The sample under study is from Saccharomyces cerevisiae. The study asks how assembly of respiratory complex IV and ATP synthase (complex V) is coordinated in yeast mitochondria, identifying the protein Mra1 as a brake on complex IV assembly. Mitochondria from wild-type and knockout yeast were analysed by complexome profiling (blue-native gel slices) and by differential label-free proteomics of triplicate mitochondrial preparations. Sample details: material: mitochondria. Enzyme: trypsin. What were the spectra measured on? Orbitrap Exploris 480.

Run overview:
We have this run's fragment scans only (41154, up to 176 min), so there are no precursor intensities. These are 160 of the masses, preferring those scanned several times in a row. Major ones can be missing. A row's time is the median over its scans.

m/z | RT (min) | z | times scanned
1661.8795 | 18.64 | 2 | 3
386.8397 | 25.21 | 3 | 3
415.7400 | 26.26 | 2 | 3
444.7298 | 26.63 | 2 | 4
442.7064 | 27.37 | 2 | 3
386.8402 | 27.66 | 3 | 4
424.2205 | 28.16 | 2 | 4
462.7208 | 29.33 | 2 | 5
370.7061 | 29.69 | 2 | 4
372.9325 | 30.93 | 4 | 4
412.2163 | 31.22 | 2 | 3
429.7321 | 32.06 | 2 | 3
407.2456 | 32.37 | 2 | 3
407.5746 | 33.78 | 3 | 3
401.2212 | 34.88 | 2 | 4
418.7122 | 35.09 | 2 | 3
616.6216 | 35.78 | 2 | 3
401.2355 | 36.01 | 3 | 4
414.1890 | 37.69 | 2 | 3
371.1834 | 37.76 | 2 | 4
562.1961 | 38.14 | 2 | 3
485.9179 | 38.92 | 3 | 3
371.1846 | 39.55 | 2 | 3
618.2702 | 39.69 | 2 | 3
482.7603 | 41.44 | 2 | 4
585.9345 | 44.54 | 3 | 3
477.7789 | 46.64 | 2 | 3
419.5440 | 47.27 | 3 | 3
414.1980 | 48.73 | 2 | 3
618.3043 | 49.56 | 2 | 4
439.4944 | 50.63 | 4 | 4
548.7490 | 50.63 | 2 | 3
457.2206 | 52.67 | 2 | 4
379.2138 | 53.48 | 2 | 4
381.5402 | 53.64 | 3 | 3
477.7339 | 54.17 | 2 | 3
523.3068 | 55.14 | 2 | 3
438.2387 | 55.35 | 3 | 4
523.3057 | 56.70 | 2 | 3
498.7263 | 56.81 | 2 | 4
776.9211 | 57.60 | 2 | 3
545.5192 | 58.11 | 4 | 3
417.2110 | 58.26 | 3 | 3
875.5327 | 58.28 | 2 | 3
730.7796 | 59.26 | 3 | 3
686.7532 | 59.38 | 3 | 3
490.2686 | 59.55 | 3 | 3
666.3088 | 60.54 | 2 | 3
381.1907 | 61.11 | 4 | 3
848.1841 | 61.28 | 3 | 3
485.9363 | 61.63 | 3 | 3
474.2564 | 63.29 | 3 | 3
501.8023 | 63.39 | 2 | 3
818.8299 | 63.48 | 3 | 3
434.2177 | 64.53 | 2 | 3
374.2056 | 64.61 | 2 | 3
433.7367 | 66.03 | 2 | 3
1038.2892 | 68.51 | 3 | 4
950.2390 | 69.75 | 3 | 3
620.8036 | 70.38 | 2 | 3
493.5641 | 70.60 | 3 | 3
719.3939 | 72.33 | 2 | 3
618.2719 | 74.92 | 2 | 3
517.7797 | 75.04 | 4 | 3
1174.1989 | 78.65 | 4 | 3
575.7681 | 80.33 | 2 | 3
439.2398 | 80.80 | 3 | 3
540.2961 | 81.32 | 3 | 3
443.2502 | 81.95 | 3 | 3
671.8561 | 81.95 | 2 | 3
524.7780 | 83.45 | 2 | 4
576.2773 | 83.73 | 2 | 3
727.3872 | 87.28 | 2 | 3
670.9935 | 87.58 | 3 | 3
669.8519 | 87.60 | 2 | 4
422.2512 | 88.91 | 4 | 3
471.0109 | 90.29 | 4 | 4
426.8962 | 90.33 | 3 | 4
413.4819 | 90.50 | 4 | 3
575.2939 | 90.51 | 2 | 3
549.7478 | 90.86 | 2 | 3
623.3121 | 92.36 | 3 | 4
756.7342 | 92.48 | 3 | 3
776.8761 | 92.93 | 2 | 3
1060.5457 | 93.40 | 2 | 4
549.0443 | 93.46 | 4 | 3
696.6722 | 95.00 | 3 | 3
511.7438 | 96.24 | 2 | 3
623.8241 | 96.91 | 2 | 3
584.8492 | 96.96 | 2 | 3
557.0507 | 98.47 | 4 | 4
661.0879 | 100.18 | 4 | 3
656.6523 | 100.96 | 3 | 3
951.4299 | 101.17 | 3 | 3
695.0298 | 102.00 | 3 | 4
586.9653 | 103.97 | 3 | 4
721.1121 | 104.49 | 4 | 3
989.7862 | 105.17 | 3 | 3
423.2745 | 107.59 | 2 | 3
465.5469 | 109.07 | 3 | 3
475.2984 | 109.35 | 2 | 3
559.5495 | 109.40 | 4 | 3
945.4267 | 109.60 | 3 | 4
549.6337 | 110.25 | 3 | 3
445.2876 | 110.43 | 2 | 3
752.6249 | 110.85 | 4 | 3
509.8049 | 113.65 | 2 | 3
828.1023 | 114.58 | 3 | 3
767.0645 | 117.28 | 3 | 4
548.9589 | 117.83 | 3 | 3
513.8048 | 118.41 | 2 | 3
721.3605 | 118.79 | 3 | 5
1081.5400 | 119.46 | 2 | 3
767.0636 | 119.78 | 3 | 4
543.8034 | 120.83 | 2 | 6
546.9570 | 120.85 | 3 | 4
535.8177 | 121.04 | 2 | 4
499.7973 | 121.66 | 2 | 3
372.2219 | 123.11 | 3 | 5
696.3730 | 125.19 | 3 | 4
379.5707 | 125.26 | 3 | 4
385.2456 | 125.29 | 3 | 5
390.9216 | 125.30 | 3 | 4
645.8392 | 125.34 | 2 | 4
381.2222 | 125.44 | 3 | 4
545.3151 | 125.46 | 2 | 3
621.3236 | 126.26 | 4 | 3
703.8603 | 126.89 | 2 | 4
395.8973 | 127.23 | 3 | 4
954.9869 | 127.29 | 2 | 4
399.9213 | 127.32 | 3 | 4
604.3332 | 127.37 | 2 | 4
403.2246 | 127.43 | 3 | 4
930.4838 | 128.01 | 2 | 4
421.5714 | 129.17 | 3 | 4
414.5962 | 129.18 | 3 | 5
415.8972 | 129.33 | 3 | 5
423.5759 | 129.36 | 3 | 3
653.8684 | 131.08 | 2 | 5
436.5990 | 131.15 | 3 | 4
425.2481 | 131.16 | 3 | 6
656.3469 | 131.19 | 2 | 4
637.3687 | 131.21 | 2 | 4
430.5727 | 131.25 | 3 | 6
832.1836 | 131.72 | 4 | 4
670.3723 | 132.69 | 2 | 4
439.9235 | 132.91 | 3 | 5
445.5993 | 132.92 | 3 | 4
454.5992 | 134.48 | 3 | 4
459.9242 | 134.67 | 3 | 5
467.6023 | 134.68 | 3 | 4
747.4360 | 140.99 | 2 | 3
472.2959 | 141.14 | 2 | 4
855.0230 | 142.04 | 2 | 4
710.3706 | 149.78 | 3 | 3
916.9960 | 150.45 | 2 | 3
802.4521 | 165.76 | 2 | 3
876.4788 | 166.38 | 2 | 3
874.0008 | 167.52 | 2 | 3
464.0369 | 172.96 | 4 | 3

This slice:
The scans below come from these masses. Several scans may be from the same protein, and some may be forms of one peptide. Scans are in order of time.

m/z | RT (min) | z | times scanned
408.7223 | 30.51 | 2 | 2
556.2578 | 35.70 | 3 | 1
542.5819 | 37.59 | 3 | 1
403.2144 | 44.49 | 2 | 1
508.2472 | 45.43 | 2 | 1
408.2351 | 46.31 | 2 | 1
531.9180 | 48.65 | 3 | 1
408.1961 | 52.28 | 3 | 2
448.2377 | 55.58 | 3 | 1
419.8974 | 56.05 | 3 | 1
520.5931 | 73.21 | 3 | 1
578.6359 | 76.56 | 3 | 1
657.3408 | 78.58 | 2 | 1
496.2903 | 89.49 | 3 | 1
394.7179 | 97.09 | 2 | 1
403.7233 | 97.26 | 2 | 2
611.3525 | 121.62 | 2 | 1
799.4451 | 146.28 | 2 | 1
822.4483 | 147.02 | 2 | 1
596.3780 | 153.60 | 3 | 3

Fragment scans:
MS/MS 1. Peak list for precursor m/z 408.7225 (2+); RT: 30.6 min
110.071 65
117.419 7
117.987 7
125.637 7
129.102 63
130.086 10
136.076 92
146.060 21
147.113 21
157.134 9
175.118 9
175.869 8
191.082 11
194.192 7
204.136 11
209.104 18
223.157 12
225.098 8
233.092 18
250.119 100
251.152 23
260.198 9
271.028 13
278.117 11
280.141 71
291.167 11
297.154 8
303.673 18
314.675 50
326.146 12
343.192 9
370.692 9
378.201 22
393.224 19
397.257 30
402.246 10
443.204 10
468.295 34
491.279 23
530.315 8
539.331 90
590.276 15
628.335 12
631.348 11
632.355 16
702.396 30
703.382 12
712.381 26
Rank 1: NYAAHIK (very high)
Peak assignments: {"imm H": 110.071, "y1-H2O": 129.102, "y1-NH3": 130.086, "imm Y": 136.076, "y1": 147.113, "int(AH)": 209.104, "int(HI-CO)": 223.157, "a2": 250.119, "int(HI)": 251.152, "y2": 260.198, "b2": 278.117, "int(AAH)": 280.141, "y6-NH3++": 343.192, "int(AAHI)": 393.224, "y3": 397.257, "int(YAAH)": 443.204, "y4": 468.295, "y5": 539.331, "y6": 702.396}

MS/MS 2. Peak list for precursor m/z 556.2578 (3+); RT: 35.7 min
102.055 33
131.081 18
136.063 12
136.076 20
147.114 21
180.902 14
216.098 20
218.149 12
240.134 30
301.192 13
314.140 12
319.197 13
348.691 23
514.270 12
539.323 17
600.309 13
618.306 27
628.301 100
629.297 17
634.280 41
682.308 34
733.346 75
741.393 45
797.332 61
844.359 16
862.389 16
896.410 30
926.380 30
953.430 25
Rank 1: AK[Carbamidomethyl]EAGNLEDSEM[Oxidation]TAK (low); else [Carbamidomethyl]-AKEAGNLEDSEM[Oxidation]TAK (very low)
The fragments leave the site open.
Peak assignments for the first candidate: {"imm E": 102.055, "y1": 147.114, "y2": 218.149, "b2-NH3": 240.134, "y3-H2O": 301.192, "y3": 319.197, "b5": 514.270, "a6": 600.309, "y6-CH4SO": 618.306, "b6": 628.301, "y6": 682.308, "b7": 741.393, "y7": 797.332, "y8": 926.380}

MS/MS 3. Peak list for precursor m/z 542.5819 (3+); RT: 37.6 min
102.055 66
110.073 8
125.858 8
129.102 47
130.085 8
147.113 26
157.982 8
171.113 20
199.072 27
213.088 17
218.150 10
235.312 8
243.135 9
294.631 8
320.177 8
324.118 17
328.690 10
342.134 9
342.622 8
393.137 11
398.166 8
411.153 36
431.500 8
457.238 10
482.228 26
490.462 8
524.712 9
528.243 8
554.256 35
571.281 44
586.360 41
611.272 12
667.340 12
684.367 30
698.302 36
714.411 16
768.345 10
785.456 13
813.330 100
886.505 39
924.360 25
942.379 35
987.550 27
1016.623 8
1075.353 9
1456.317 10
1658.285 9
Rank 1: AKEAGNLEDSEM[Dioxidation]TAK (high)
Peak assignments: {"imm E": 102.055, "y1-H2O": 129.102, "y1-NH3": 130.085, "y1": 147.113, "y2": 218.150, "int(LE)": 243.135, "y7-H2O++": 398.166, "b5": 457.238, "y4": 482.228, "b6-NH3": 554.256, "b6": 571.281, "y5": 611.272, "b7-NH3": 667.340, "b7": 684.367, "y6": 698.302, "y7": 813.330, "y8-H2O": 924.360, "y8": 942.379}

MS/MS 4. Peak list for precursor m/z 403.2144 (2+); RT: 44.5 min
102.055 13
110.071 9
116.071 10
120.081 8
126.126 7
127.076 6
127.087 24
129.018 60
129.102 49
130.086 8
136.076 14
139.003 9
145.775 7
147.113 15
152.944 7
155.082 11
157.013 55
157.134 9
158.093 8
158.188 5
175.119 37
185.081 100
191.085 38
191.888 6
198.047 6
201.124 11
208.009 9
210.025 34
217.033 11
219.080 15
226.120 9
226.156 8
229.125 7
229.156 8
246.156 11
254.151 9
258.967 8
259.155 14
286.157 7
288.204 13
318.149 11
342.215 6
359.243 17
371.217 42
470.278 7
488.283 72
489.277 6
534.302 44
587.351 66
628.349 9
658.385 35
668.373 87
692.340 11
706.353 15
Rank 1: M[Oxidation]AVELAR (very high)
Peak assignments: {"imm E": 102.055, "b2-CH4SO": 155.082, "y1-NH3": 158.093, "y1": 175.119, "a2": 191.085, "b2": 219.080, "y2": 246.156, "b3-CH4SO": 254.151, "b3": 318.149, "y3-NH3": 342.215, "y3": 359.243, "parent-CH4SO++": 371.217, "y4": 488.283, "y5": 587.351, "y6": 658.385}

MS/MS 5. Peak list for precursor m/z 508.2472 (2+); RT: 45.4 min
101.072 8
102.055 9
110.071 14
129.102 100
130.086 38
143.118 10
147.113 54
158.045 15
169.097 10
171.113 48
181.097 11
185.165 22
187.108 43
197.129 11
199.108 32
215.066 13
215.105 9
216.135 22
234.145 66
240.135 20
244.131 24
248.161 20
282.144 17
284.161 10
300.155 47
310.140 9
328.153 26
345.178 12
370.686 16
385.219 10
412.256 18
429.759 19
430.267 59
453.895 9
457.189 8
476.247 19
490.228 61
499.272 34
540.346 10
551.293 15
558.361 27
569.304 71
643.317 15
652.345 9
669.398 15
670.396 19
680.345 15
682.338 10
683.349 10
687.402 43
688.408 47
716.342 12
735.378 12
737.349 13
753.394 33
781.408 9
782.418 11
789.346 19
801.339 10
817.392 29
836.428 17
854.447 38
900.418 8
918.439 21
Rank 1: PTTM[Oxidation]PSHTK (very high)
Peak assignments: {"imm H": 110.071, "y1-H2O": 129.102, "y1-NH3": 130.086, "y1": 147.113, "a2": 171.113, "b2-H2O": 181.097, "b2": 199.108, "y2": 248.161, "b3-H2O": 282.144, "b3": 300.155, "y3": 385.219, "parent-CH4SO++": 476.247, "y5-H2O": 551.293, "y5": 569.304, "y6-CH4SO": 652.345, "y6": 716.342, "y7-CH4SO": 753.394, "y7": 817.392, "y8-H2O": 900.418, "y8": 918.439}

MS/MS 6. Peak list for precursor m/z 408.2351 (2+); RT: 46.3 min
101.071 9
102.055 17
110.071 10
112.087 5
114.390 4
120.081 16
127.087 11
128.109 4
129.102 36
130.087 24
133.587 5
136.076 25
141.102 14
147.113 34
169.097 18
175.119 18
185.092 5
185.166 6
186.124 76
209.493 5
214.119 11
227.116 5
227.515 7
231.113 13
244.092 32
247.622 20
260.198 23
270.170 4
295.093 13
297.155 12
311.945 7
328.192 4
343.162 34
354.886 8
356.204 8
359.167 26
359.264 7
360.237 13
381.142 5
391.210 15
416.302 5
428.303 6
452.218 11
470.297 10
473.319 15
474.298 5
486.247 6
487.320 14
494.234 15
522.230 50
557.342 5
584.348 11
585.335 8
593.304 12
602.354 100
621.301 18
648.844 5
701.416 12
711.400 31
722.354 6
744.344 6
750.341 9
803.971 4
Rank 1: NVDQVIK (very high)
Peak assignments: {"imm Q": 101.071, "y1-H2O": 129.102, "y1-NH3": 130.087, "y1": 147.113, "a2": 186.124, "b2": 214.119, "y2": 260.198, "int(VDQ)": 343.162, "y3": 359.264, "y4-NH3": 470.297, "y4": 487.320, "y5-H2O": 584.348, "y5": 602.354, "y6": 701.416}

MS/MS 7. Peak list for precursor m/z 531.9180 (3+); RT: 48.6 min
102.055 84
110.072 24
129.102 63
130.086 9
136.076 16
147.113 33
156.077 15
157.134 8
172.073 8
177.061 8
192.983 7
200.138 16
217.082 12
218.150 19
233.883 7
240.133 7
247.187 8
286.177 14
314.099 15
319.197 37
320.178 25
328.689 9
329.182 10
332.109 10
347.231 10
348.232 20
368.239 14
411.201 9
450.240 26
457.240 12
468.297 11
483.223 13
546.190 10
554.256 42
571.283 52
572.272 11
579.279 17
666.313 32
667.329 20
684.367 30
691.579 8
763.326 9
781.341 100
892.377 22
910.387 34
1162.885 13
Compared with scan 3, the neutral mass is about 31.99 Da lighter. The peaks in common include scan 3's b5, b6, b7, y1 and y2. Moved by the same mass: scan 3's y4 to 450.240, y5 to 579.279, y6 to 666.313, y7 to 781.341, y8 to 910.387.
Rank 1: AKEAGNLEDSEMTAK (very high)
Peak assignments: {"imm E": 102.055, "y1-H2O": 129.102, "y1-NH3": 130.086, "y1": 147.113, "int(GN)": 172.073, "b2": 200.138, "int(SE)": 217.082, "y2": 218.150, "int(EDS-H2O)": 314.099, "y3": 319.197, "b3": 329.182, "int(EDS)": 332.109, "y4": 450.240, "b5": 457.240, "b6-NH3": 554.256, "b6": 571.283, "y5": 579.279, "y6": 666.313, "b7": 684.367, "y7-H2O": 763.326, "y7": 781.341, "y8-H2O": 892.377, "y8": 910.387}

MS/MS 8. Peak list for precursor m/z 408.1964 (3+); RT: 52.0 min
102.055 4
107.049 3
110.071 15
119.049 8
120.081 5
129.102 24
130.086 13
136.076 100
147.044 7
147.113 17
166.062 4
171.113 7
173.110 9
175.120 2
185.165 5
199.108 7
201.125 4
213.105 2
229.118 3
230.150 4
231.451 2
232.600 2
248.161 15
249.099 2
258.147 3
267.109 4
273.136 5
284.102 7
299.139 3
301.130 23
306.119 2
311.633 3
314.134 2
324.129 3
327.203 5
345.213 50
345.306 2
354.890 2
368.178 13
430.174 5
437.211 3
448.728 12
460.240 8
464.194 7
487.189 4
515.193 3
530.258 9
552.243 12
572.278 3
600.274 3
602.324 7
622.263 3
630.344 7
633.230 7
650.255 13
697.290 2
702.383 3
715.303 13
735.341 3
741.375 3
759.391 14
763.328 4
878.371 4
Rank 1: YYHEGIDPTK (very high)
Peak assignments: {"imm E": 102.055, "imm H": 110.071, "y1-H2O": 129.102, "y1-NH3": 130.086, "imm Y": 136.076, "y1": 147.113, "int(GI)": 171.113, "y3++": 173.110, "int(PT)": 199.108, "int(ID-CO)": 201.125, "int(ID)": 229.118, "y2-H2O": 230.150, "b3++": 232.600, "y2": 248.161, "int(HE-H2O)": 249.099, "int(HE)": 267.109, "int(YH-CO)": 273.136, "a2": 299.139, "int(YH)": 301.130, "int(HEG-H2O)": 306.119, "int(DPT)": 314.134, "int(HEG)": 324.129, "y3-H2O": 327.203, "y3": 345.213, "int(YHE)": 430.174, "int(HEGI)": 437.211, "y8++": 448.728, "y4": 460.240, "b3": 464.194, "y9++": 530.258, "a5": 622.263, "y6": 630.344, "b5": 650.255, "y7-H2O": 741.375, "y7": 759.391, "b7": 878.371}

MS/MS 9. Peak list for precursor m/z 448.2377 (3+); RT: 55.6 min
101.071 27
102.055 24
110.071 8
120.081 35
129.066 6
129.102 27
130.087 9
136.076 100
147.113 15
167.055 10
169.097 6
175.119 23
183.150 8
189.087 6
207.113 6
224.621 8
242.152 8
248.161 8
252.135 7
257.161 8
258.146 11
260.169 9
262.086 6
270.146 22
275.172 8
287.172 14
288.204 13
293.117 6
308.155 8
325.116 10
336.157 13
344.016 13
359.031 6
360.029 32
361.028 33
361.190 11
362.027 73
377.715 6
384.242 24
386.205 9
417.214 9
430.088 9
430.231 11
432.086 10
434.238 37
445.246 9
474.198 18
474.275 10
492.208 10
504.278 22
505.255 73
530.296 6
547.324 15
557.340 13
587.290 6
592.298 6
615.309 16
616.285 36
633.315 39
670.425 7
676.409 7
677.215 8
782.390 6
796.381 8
Rank 1: TK[Carbamidomethyl]FIYETQQK (moderate); else [Carbamidomethyl]-TKFIYETQQK (very low)
The fragments leave the site open.
Peak assignments for the first candidate: {"imm Q": 101.071, "imm E": 102.055, "imm F": 120.081, "y1-H2O": 129.102, "y1-NH3": 130.087, "imm Y": 136.076, "y1": 147.113, "y2-H2O": 257.161, "y2-NH3": 258.146, "b2-NH3": 270.146, "y2": 275.172, "b2": 287.172, "y5-H2O++": 308.155, "y3-NH3": 386.205, "b3-NH3": 417.214, "b3": 434.238, "y4": 504.278, "b4-NH3": 530.296, "b4": 547.324, "y5-H2O": 615.309, "y5-NH3": 616.285, "y5": 633.315, "y6": 796.381}

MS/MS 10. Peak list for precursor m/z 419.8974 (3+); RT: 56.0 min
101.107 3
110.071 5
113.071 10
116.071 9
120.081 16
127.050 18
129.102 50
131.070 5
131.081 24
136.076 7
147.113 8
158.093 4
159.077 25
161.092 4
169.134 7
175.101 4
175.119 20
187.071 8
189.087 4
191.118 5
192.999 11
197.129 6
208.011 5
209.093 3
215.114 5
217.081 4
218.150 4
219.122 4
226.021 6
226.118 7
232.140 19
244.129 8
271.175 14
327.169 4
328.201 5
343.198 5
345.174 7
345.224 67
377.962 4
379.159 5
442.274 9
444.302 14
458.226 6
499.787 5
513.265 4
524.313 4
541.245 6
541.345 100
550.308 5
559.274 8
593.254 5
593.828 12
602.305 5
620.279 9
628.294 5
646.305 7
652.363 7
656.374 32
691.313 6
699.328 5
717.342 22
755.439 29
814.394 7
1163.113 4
Rank 1: ASTDKVDPVLGR (very high)
Peak assignments: {"imm K": 101.107, "a2": 131.081, "y1-NH3": 158.093, "b2": 159.077, "int(ST-CO)": 161.092, "int(PV-CO)": 169.134, "y1": 175.119, "int(ST)": 189.087, "int(PV)": 197.129, "y2-NH3": 215.114, "int(TD)": 217.081, "y2": 232.140, "int(DK)": 244.129, "y5++": 271.175, "int(TDK-H2O)": 327.169, "y3-NH3": 328.201, "int(DKV)": 343.198, "int(TDK)": 345.174, "y3": 345.224, "y8++": 442.274, "int(DKVD)": 458.226, "y9++": 499.787, "y5-NH3": 524.313, "y5": 541.345, "y10++": 550.308, "y11++": 593.828, "y6": 656.374, "b7-H2O": 699.328, "b7": 717.342, "y7": 755.439, "b8": 814.394}

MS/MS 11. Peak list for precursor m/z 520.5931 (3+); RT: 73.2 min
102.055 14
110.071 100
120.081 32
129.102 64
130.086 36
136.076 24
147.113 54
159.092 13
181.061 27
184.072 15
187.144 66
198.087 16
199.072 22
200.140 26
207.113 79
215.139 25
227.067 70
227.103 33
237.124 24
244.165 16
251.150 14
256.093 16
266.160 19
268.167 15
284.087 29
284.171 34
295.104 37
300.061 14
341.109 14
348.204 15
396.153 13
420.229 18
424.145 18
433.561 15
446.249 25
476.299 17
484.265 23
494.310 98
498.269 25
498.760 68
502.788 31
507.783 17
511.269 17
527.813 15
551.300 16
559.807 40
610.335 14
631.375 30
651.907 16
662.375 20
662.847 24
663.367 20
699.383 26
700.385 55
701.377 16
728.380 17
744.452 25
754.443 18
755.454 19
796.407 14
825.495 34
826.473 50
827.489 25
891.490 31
Rank 1: [Gln->pyro-Glu]-QDGGTNLM[Oxidation]LHPLHK (very high)
Peak assignments: {"imm H": 110.071, "y1-H2O": 129.102, "y1-NH3": 130.086, "y1": 147.113, "a2": 199.072, "b2": 227.067, "a3": 256.093, "y2-H2O": 266.160, "b3": 284.087, "y2": 284.171, "b4": 341.109, "int(LHP)": 348.204, "b5-H2O": 424.145, "y7++": 446.249, "y4-H2O": 476.299, "y4": 494.310, "y8++": 502.788, "int(LM[Oxidation]LH)": 511.269, "y9-CH4SO++": 527.813, "y9-NH3++": 551.300, "y9++": 559.807, "y10++": 610.335, "y5": 631.375, "y6": 744.452, "y7-CH4SO": 827.489, "y7": 891.490}

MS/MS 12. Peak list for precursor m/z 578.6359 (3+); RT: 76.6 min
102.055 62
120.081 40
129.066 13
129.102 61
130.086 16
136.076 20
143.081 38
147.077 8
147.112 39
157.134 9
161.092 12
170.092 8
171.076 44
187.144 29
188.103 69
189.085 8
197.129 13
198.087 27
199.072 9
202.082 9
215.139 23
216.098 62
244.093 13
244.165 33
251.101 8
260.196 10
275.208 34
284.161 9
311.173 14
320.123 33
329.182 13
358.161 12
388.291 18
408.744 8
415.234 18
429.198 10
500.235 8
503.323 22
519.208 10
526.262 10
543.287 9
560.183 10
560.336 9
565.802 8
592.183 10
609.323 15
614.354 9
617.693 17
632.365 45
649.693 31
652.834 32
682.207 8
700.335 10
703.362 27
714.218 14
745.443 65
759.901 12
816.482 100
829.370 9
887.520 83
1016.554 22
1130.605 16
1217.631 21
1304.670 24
Rank 1: NTLTSSNEAALEDIKK (very high)
Peak assignments: {"imm E": 102.055, "y1-H2O": 129.102, "y1-NH3": 130.086, "int(AA)": 143.081, "y1": 147.112, "int(TS-CO)": 161.092, "int(TS-H2O)": 171.076, "int(TL-CO)": 187.144, "a2": 188.103, "int(TS)": 189.085, "int(TL-H2O)": 197.129, "b2-H2O": 198.087, "b2-NH3": 199.072, "int(SN)": 202.082, "int(TL)": 215.139, "b2": 216.098, "int(NE)": 244.093, "y2": 275.208, "b3-H2O": 311.173, "b3": 329.182, "int(LED)": 358.161, "y3": 388.291, "y7++": 408.744, "int(ALED)": 429.198, "b5-NH3": 500.235, "y4": 503.323, "y10++": 565.802, "y11++": 609.323, "y5-H2O": 614.354, "y5": 632.365, "y12++": 652.834, "y13++": 703.362, "y6": 745.443, "y14++": 759.901, "y7": 816.482, "b8-H2O": 829.370, "y8": 887.520, "y9": 1016.554, "y10": 1130.605, "y11": 1217.631, "y12": 1304.670}

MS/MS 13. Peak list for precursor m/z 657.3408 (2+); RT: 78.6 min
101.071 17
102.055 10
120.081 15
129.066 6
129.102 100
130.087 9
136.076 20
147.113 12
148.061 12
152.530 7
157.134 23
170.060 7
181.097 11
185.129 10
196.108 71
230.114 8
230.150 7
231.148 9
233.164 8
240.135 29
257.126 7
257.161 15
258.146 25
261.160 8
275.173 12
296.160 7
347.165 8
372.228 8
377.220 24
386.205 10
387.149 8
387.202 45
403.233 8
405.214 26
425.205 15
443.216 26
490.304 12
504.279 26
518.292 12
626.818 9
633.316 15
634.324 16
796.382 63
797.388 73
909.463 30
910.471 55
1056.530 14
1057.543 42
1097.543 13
Rank 1: [Formyl]-TKFIYETQQK (high)
Peak assignments: {"imm Q": 101.071, "a1": 102.055, "imm F": 120.081, "y1-H2O": 129.102, "y1-NH3": 130.087, "imm Y": 136.076, "y1": 147.113, "int(TQ)": 230.114, "a2": 230.150, "int(FI-CO)": 233.164, "b2-H2O": 240.135, "int(QQ)": 257.126, "y2-H2O": 257.161, "b2": 258.146, "int(FI)": 261.160, "y2": 275.173, "a3": 377.220, "y3-NH3": 386.205, "b3-H2O": 387.202, "y3": 403.233, "b3": 405.214, "a4": 490.304, "y4": 504.279, "b4": 518.292, "y5": 633.316, "y6": 796.382, "y7": 909.463, "y8": 1056.530}

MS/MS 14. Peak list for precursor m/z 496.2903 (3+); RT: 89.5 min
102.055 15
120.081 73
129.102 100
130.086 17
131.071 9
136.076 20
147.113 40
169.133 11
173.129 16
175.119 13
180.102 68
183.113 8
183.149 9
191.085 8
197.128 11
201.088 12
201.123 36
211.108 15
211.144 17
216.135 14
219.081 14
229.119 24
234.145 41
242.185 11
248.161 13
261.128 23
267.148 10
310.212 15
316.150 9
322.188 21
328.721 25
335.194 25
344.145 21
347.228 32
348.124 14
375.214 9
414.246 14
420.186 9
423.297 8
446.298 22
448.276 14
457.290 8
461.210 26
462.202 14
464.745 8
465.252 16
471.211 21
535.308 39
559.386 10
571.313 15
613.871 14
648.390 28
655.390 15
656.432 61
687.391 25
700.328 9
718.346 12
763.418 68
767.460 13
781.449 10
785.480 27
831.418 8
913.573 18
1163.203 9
Rank 1: IM[Oxidation]AELKEPLVLSK (very high)
Peak assignments: {"imm E": 102.055, "y1-H2O": 129.102, "y1-NH3": 130.086, "y1": 147.113, "b2-CH4SO": 197.128, "y2-H2O": 216.135, "y2": 234.145, "b2": 261.128, "int(PLV)": 310.212, "y6++": 328.721, "y3": 347.228, "int(M[Oxidation]AE)": 348.124, "int(PLVL)": 423.297, "y4": 446.298, "y8++": 457.290, "b4": 461.210, "b8++": 464.745, "y5": 559.386, "y11++": 613.871, "y12-CH4SO++": 655.390, "y6": 656.432, "y12++": 687.391, "y7-H2O": 767.460, "y7": 785.480, "b7": 831.418, "y8": 913.573}

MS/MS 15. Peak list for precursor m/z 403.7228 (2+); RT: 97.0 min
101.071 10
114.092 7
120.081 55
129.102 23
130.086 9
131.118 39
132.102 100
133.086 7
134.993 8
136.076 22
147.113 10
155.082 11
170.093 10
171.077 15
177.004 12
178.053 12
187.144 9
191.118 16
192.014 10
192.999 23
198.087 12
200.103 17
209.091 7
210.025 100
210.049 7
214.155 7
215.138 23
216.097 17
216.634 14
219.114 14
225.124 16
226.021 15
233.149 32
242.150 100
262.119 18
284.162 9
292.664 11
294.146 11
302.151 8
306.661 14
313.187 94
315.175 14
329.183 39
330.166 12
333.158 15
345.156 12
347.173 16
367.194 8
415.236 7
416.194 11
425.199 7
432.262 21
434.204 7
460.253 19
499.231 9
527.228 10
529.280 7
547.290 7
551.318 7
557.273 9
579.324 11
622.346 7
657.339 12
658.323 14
Rank 1: IQAFNTL (very high)
Peak assignments: {"imm Q": 101.071, "y1-H2O": 114.092, "imm F": 120.081, "y1": 132.102, "int(AF-CO)": 191.118, "int(NT-H2O)": 198.087, "int(QA)": 200.103, "a2": 214.155, "y2-H2O": 215.138, "int(NT)": 216.097, "int(AF)": 219.114, "b2-NH3": 225.124, "y2": 233.149, "b2": 242.150, "int(FN)": 262.119, "b3": 313.187, "y3-H2O": 329.183, "y3-NH3": 330.166, "int(AFN)": 333.158, "int(QAF)": 347.173, "a4": 432.262, "int(AFNT)": 434.204, "b4": 460.253, "y5-H2O": 547.290, "b5-NH3": 557.273, "b6-H2O": 657.339, "b6-NH3": 658.323}

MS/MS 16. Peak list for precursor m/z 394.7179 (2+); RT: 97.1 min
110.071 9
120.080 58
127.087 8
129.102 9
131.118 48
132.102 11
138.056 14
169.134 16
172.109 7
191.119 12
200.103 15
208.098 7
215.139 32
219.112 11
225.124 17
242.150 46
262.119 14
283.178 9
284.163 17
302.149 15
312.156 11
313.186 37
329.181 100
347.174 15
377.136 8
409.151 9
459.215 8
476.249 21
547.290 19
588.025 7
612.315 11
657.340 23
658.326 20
Compared with scan 15, this peptide measures about 18.01 Da lighter. Shared peaks include scan 15's b2, b3 and y1. Moved by the same mass: that scan's y2 to 215.139.
Rank 1: IQAFNT[Dehydrated]L (high)
Peak assignments: {"imm F": 120.080, "y1": 132.102, "int(QA-CO)": 172.109, "int(AF-CO)": 191.119, "int(QA)": 200.103, "y2": 215.139, "int(AF)": 219.112, "b2-NH3": 225.124, "b2": 242.150, "int(FN)": 262.119, "y3-NH3": 312.156, "b3": 313.186, "y3": 329.181, "int(QAF)": 347.174, "y4-NH3": 459.215, "y4": 476.249, "y5": 547.290, "b6": 657.340, "y6-NH3": 658.326}

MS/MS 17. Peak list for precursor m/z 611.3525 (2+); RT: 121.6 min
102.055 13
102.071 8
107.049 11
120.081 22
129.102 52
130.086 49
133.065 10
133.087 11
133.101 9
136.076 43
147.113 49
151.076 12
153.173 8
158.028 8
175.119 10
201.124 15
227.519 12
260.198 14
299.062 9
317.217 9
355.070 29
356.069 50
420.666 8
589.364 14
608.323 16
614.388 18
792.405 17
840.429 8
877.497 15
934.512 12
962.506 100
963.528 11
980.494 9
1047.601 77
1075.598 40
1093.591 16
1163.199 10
Rank 1: [Formyl]-FYIRPSLGLK (moderate)
Peak assignments: {"imm F": 120.081, "y1-H2O": 129.102, "y1-NH3": 130.086, "imm Y": 136.076, "y1": 147.113, "int(SL)": 201.124, "y2": 260.198, "y3": 317.217, "b4": 608.323, "y6": 614.388, "b6": 792.405, "a8": 934.512, "b8": 962.506, "a9": 1047.601, "b9": 1075.598}

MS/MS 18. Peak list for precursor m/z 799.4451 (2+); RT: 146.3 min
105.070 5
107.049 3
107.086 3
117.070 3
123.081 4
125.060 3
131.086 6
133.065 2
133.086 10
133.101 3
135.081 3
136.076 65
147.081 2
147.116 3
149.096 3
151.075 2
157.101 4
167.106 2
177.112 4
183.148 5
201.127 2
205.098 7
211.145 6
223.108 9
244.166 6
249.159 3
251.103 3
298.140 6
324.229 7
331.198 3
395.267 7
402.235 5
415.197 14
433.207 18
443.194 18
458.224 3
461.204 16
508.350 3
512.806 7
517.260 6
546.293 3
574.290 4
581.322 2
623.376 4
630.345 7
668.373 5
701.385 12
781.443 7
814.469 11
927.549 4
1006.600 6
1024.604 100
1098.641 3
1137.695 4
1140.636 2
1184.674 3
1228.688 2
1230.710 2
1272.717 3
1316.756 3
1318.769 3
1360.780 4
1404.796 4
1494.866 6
Rank 1: EVS[Dehydrated]YIPLLAIDASPK (low); else E[Dehydrated]VSYIPLLAIDASPK (low)
The fragments leave the site open.
Peak assignments for the first candidate: {"imm Y": 136.076, "int(IP-CO)": 183.148, "int(IP)": 211.145, "y2": 244.166, "b3": 298.140, "int(IPL)": 324.229, "y3": 331.198, "int(PLLA)": 395.267, "y4": 402.235, "a4": 433.207, "b4-H2O": 443.194, "b4": 461.204, "int(PLLAI)": 508.350, "y10++": 512.806, "y5": 517.260, "a5": 546.293, "b5": 574.290, "int(PLLAID)": 623.376, "y6": 630.345, "y7": 701.385, "y8": 814.469, "y9": 927.549, "y10-H2O": 1006.600, "y10": 1024.604, "y11": 1137.695}

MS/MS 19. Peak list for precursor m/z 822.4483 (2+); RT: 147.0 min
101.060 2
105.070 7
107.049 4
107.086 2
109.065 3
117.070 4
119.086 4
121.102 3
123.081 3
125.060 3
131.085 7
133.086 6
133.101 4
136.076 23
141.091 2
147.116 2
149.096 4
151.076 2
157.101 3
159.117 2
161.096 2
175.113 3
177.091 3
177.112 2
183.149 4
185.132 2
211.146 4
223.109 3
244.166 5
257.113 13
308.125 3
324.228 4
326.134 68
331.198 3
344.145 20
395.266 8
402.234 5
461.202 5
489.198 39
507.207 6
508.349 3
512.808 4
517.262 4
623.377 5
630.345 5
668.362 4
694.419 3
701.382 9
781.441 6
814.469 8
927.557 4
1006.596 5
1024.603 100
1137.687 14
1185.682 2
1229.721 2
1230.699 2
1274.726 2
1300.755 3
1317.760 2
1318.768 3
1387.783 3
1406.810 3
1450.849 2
Rank 1: [Formyl]-EVSYIPLLAIDASPK (high)
Peak assignments: {"imm Y": 136.076, "y1": 147.116, "int(IP-CO)": 183.149, "int(IP)": 211.146, "y2": 244.166, "b2": 257.113, "int(IPL)": 324.228, "b3-H2O": 326.134, "y3": 331.198, "b3": 344.145, "int(PLLA)": 395.266, "y4": 402.234, "b4-H2O": 489.198, "b4": 507.207, "int(PLLAI)": 508.349, "y10++": 512.808, "y5": 517.262, "int(PLLAID)": 623.377, "y6": 630.345, "y7": 701.382, "y8": 814.469, "y9": 927.557, "y10-H2O": 1006.596, "y10": 1024.603, "y11": 1137.687, "y12": 1300.755, "y13": 1387.783}

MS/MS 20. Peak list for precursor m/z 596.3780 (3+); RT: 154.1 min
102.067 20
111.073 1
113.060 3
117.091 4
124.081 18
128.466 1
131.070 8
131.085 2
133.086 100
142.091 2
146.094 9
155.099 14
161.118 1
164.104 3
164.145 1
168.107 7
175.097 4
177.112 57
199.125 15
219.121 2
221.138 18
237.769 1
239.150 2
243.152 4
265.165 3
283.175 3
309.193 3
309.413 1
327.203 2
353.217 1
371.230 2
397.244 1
Rank 1: unknown

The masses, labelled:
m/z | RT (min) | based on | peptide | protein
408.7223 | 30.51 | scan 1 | NYAAHIK | FMP41
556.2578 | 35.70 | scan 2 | AK[Carbamidomethyl]EAGNLEDSEM[Oxidation]TAK (only a guess) | MRP1, if the peptide is right
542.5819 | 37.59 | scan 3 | AKEAGNLEDSEM[Dioxidation]TAK | MRP1
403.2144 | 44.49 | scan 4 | M[Oxidation]AVELAR | MRPS28
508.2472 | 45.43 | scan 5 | PTTM[Oxidation]PSHTK | MGR1
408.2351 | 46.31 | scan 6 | NVDQVIK | MRPL31
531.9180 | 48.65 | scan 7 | AKEAGNLEDSEMTAK | MRP1
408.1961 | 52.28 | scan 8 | YYHEGIDPTK | MGR1
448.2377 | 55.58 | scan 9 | TK[Carbamidomethyl]FIYETQQK (uncertain) | MRP1, if the peptide is right
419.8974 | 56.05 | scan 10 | ASTDKVDPVLGR | MRPS28
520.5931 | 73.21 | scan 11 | [Gln->pyro-Glu]-QDGGTNLM[Oxidation]LHPLHK | FMP41
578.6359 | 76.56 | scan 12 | NTLTSSNEAALEDIKK | CCM1
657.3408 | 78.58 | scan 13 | [Formyl]-TKFIYETQQK | MRP1
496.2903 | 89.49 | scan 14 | IM[Oxidation]AELKEPLVLSK | MRPS28
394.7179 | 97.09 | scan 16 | IQAFNT[Dehydrated]L | MRP1 (or a close relative)
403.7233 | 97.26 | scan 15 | IQAFNTL | MRP1 (or a close relative)
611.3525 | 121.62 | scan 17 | [Formyl]-FYIRPSLGLK (uncertain) | MGR1, if the peptide is right
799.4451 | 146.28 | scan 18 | EVS[Dehydrated]YIPLLAIDASPK (site uncertain) | MRP1
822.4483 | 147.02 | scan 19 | [Formyl]-EVSYIPLLAIDASPK | MRP1
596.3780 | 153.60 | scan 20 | unlabelled | -

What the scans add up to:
- Scans 1 and 11: 2 peptides of Oxaloacetate tautomerase FMP41, mitochondrial (FMP41, P53889). These scans cover residues 18-24 and 182-195 of its 259 residues.
- Scans 3, 7, 13, 15, 16, 18 and 19: 4 peptides of Small ribosomal subunit protein mS43 (MRP1, P10662). These scans cover residues 231-245, 249-258, 264-278 and 315-321 of its 321 residues. 1 of the peptides could also come from a close relative. Scans 2 and 9 may belong here too.
- Scans 4, 10 and 14: 3 peptides of Small ribosomal subunit protein uS15m (MRPS28, P21771). These scans cover residues 59-70, 79-91 and 155-161 of its 286 residues.
- Scans 5 and 8: 2 peptides of Mitochondrial inner membrane i-AAA protease supercomplex subunit MGR1 (MGR1, P25573). These scans cover residues 199-208 and 386-394 of its 417 residues. Scan 17 may belong here too.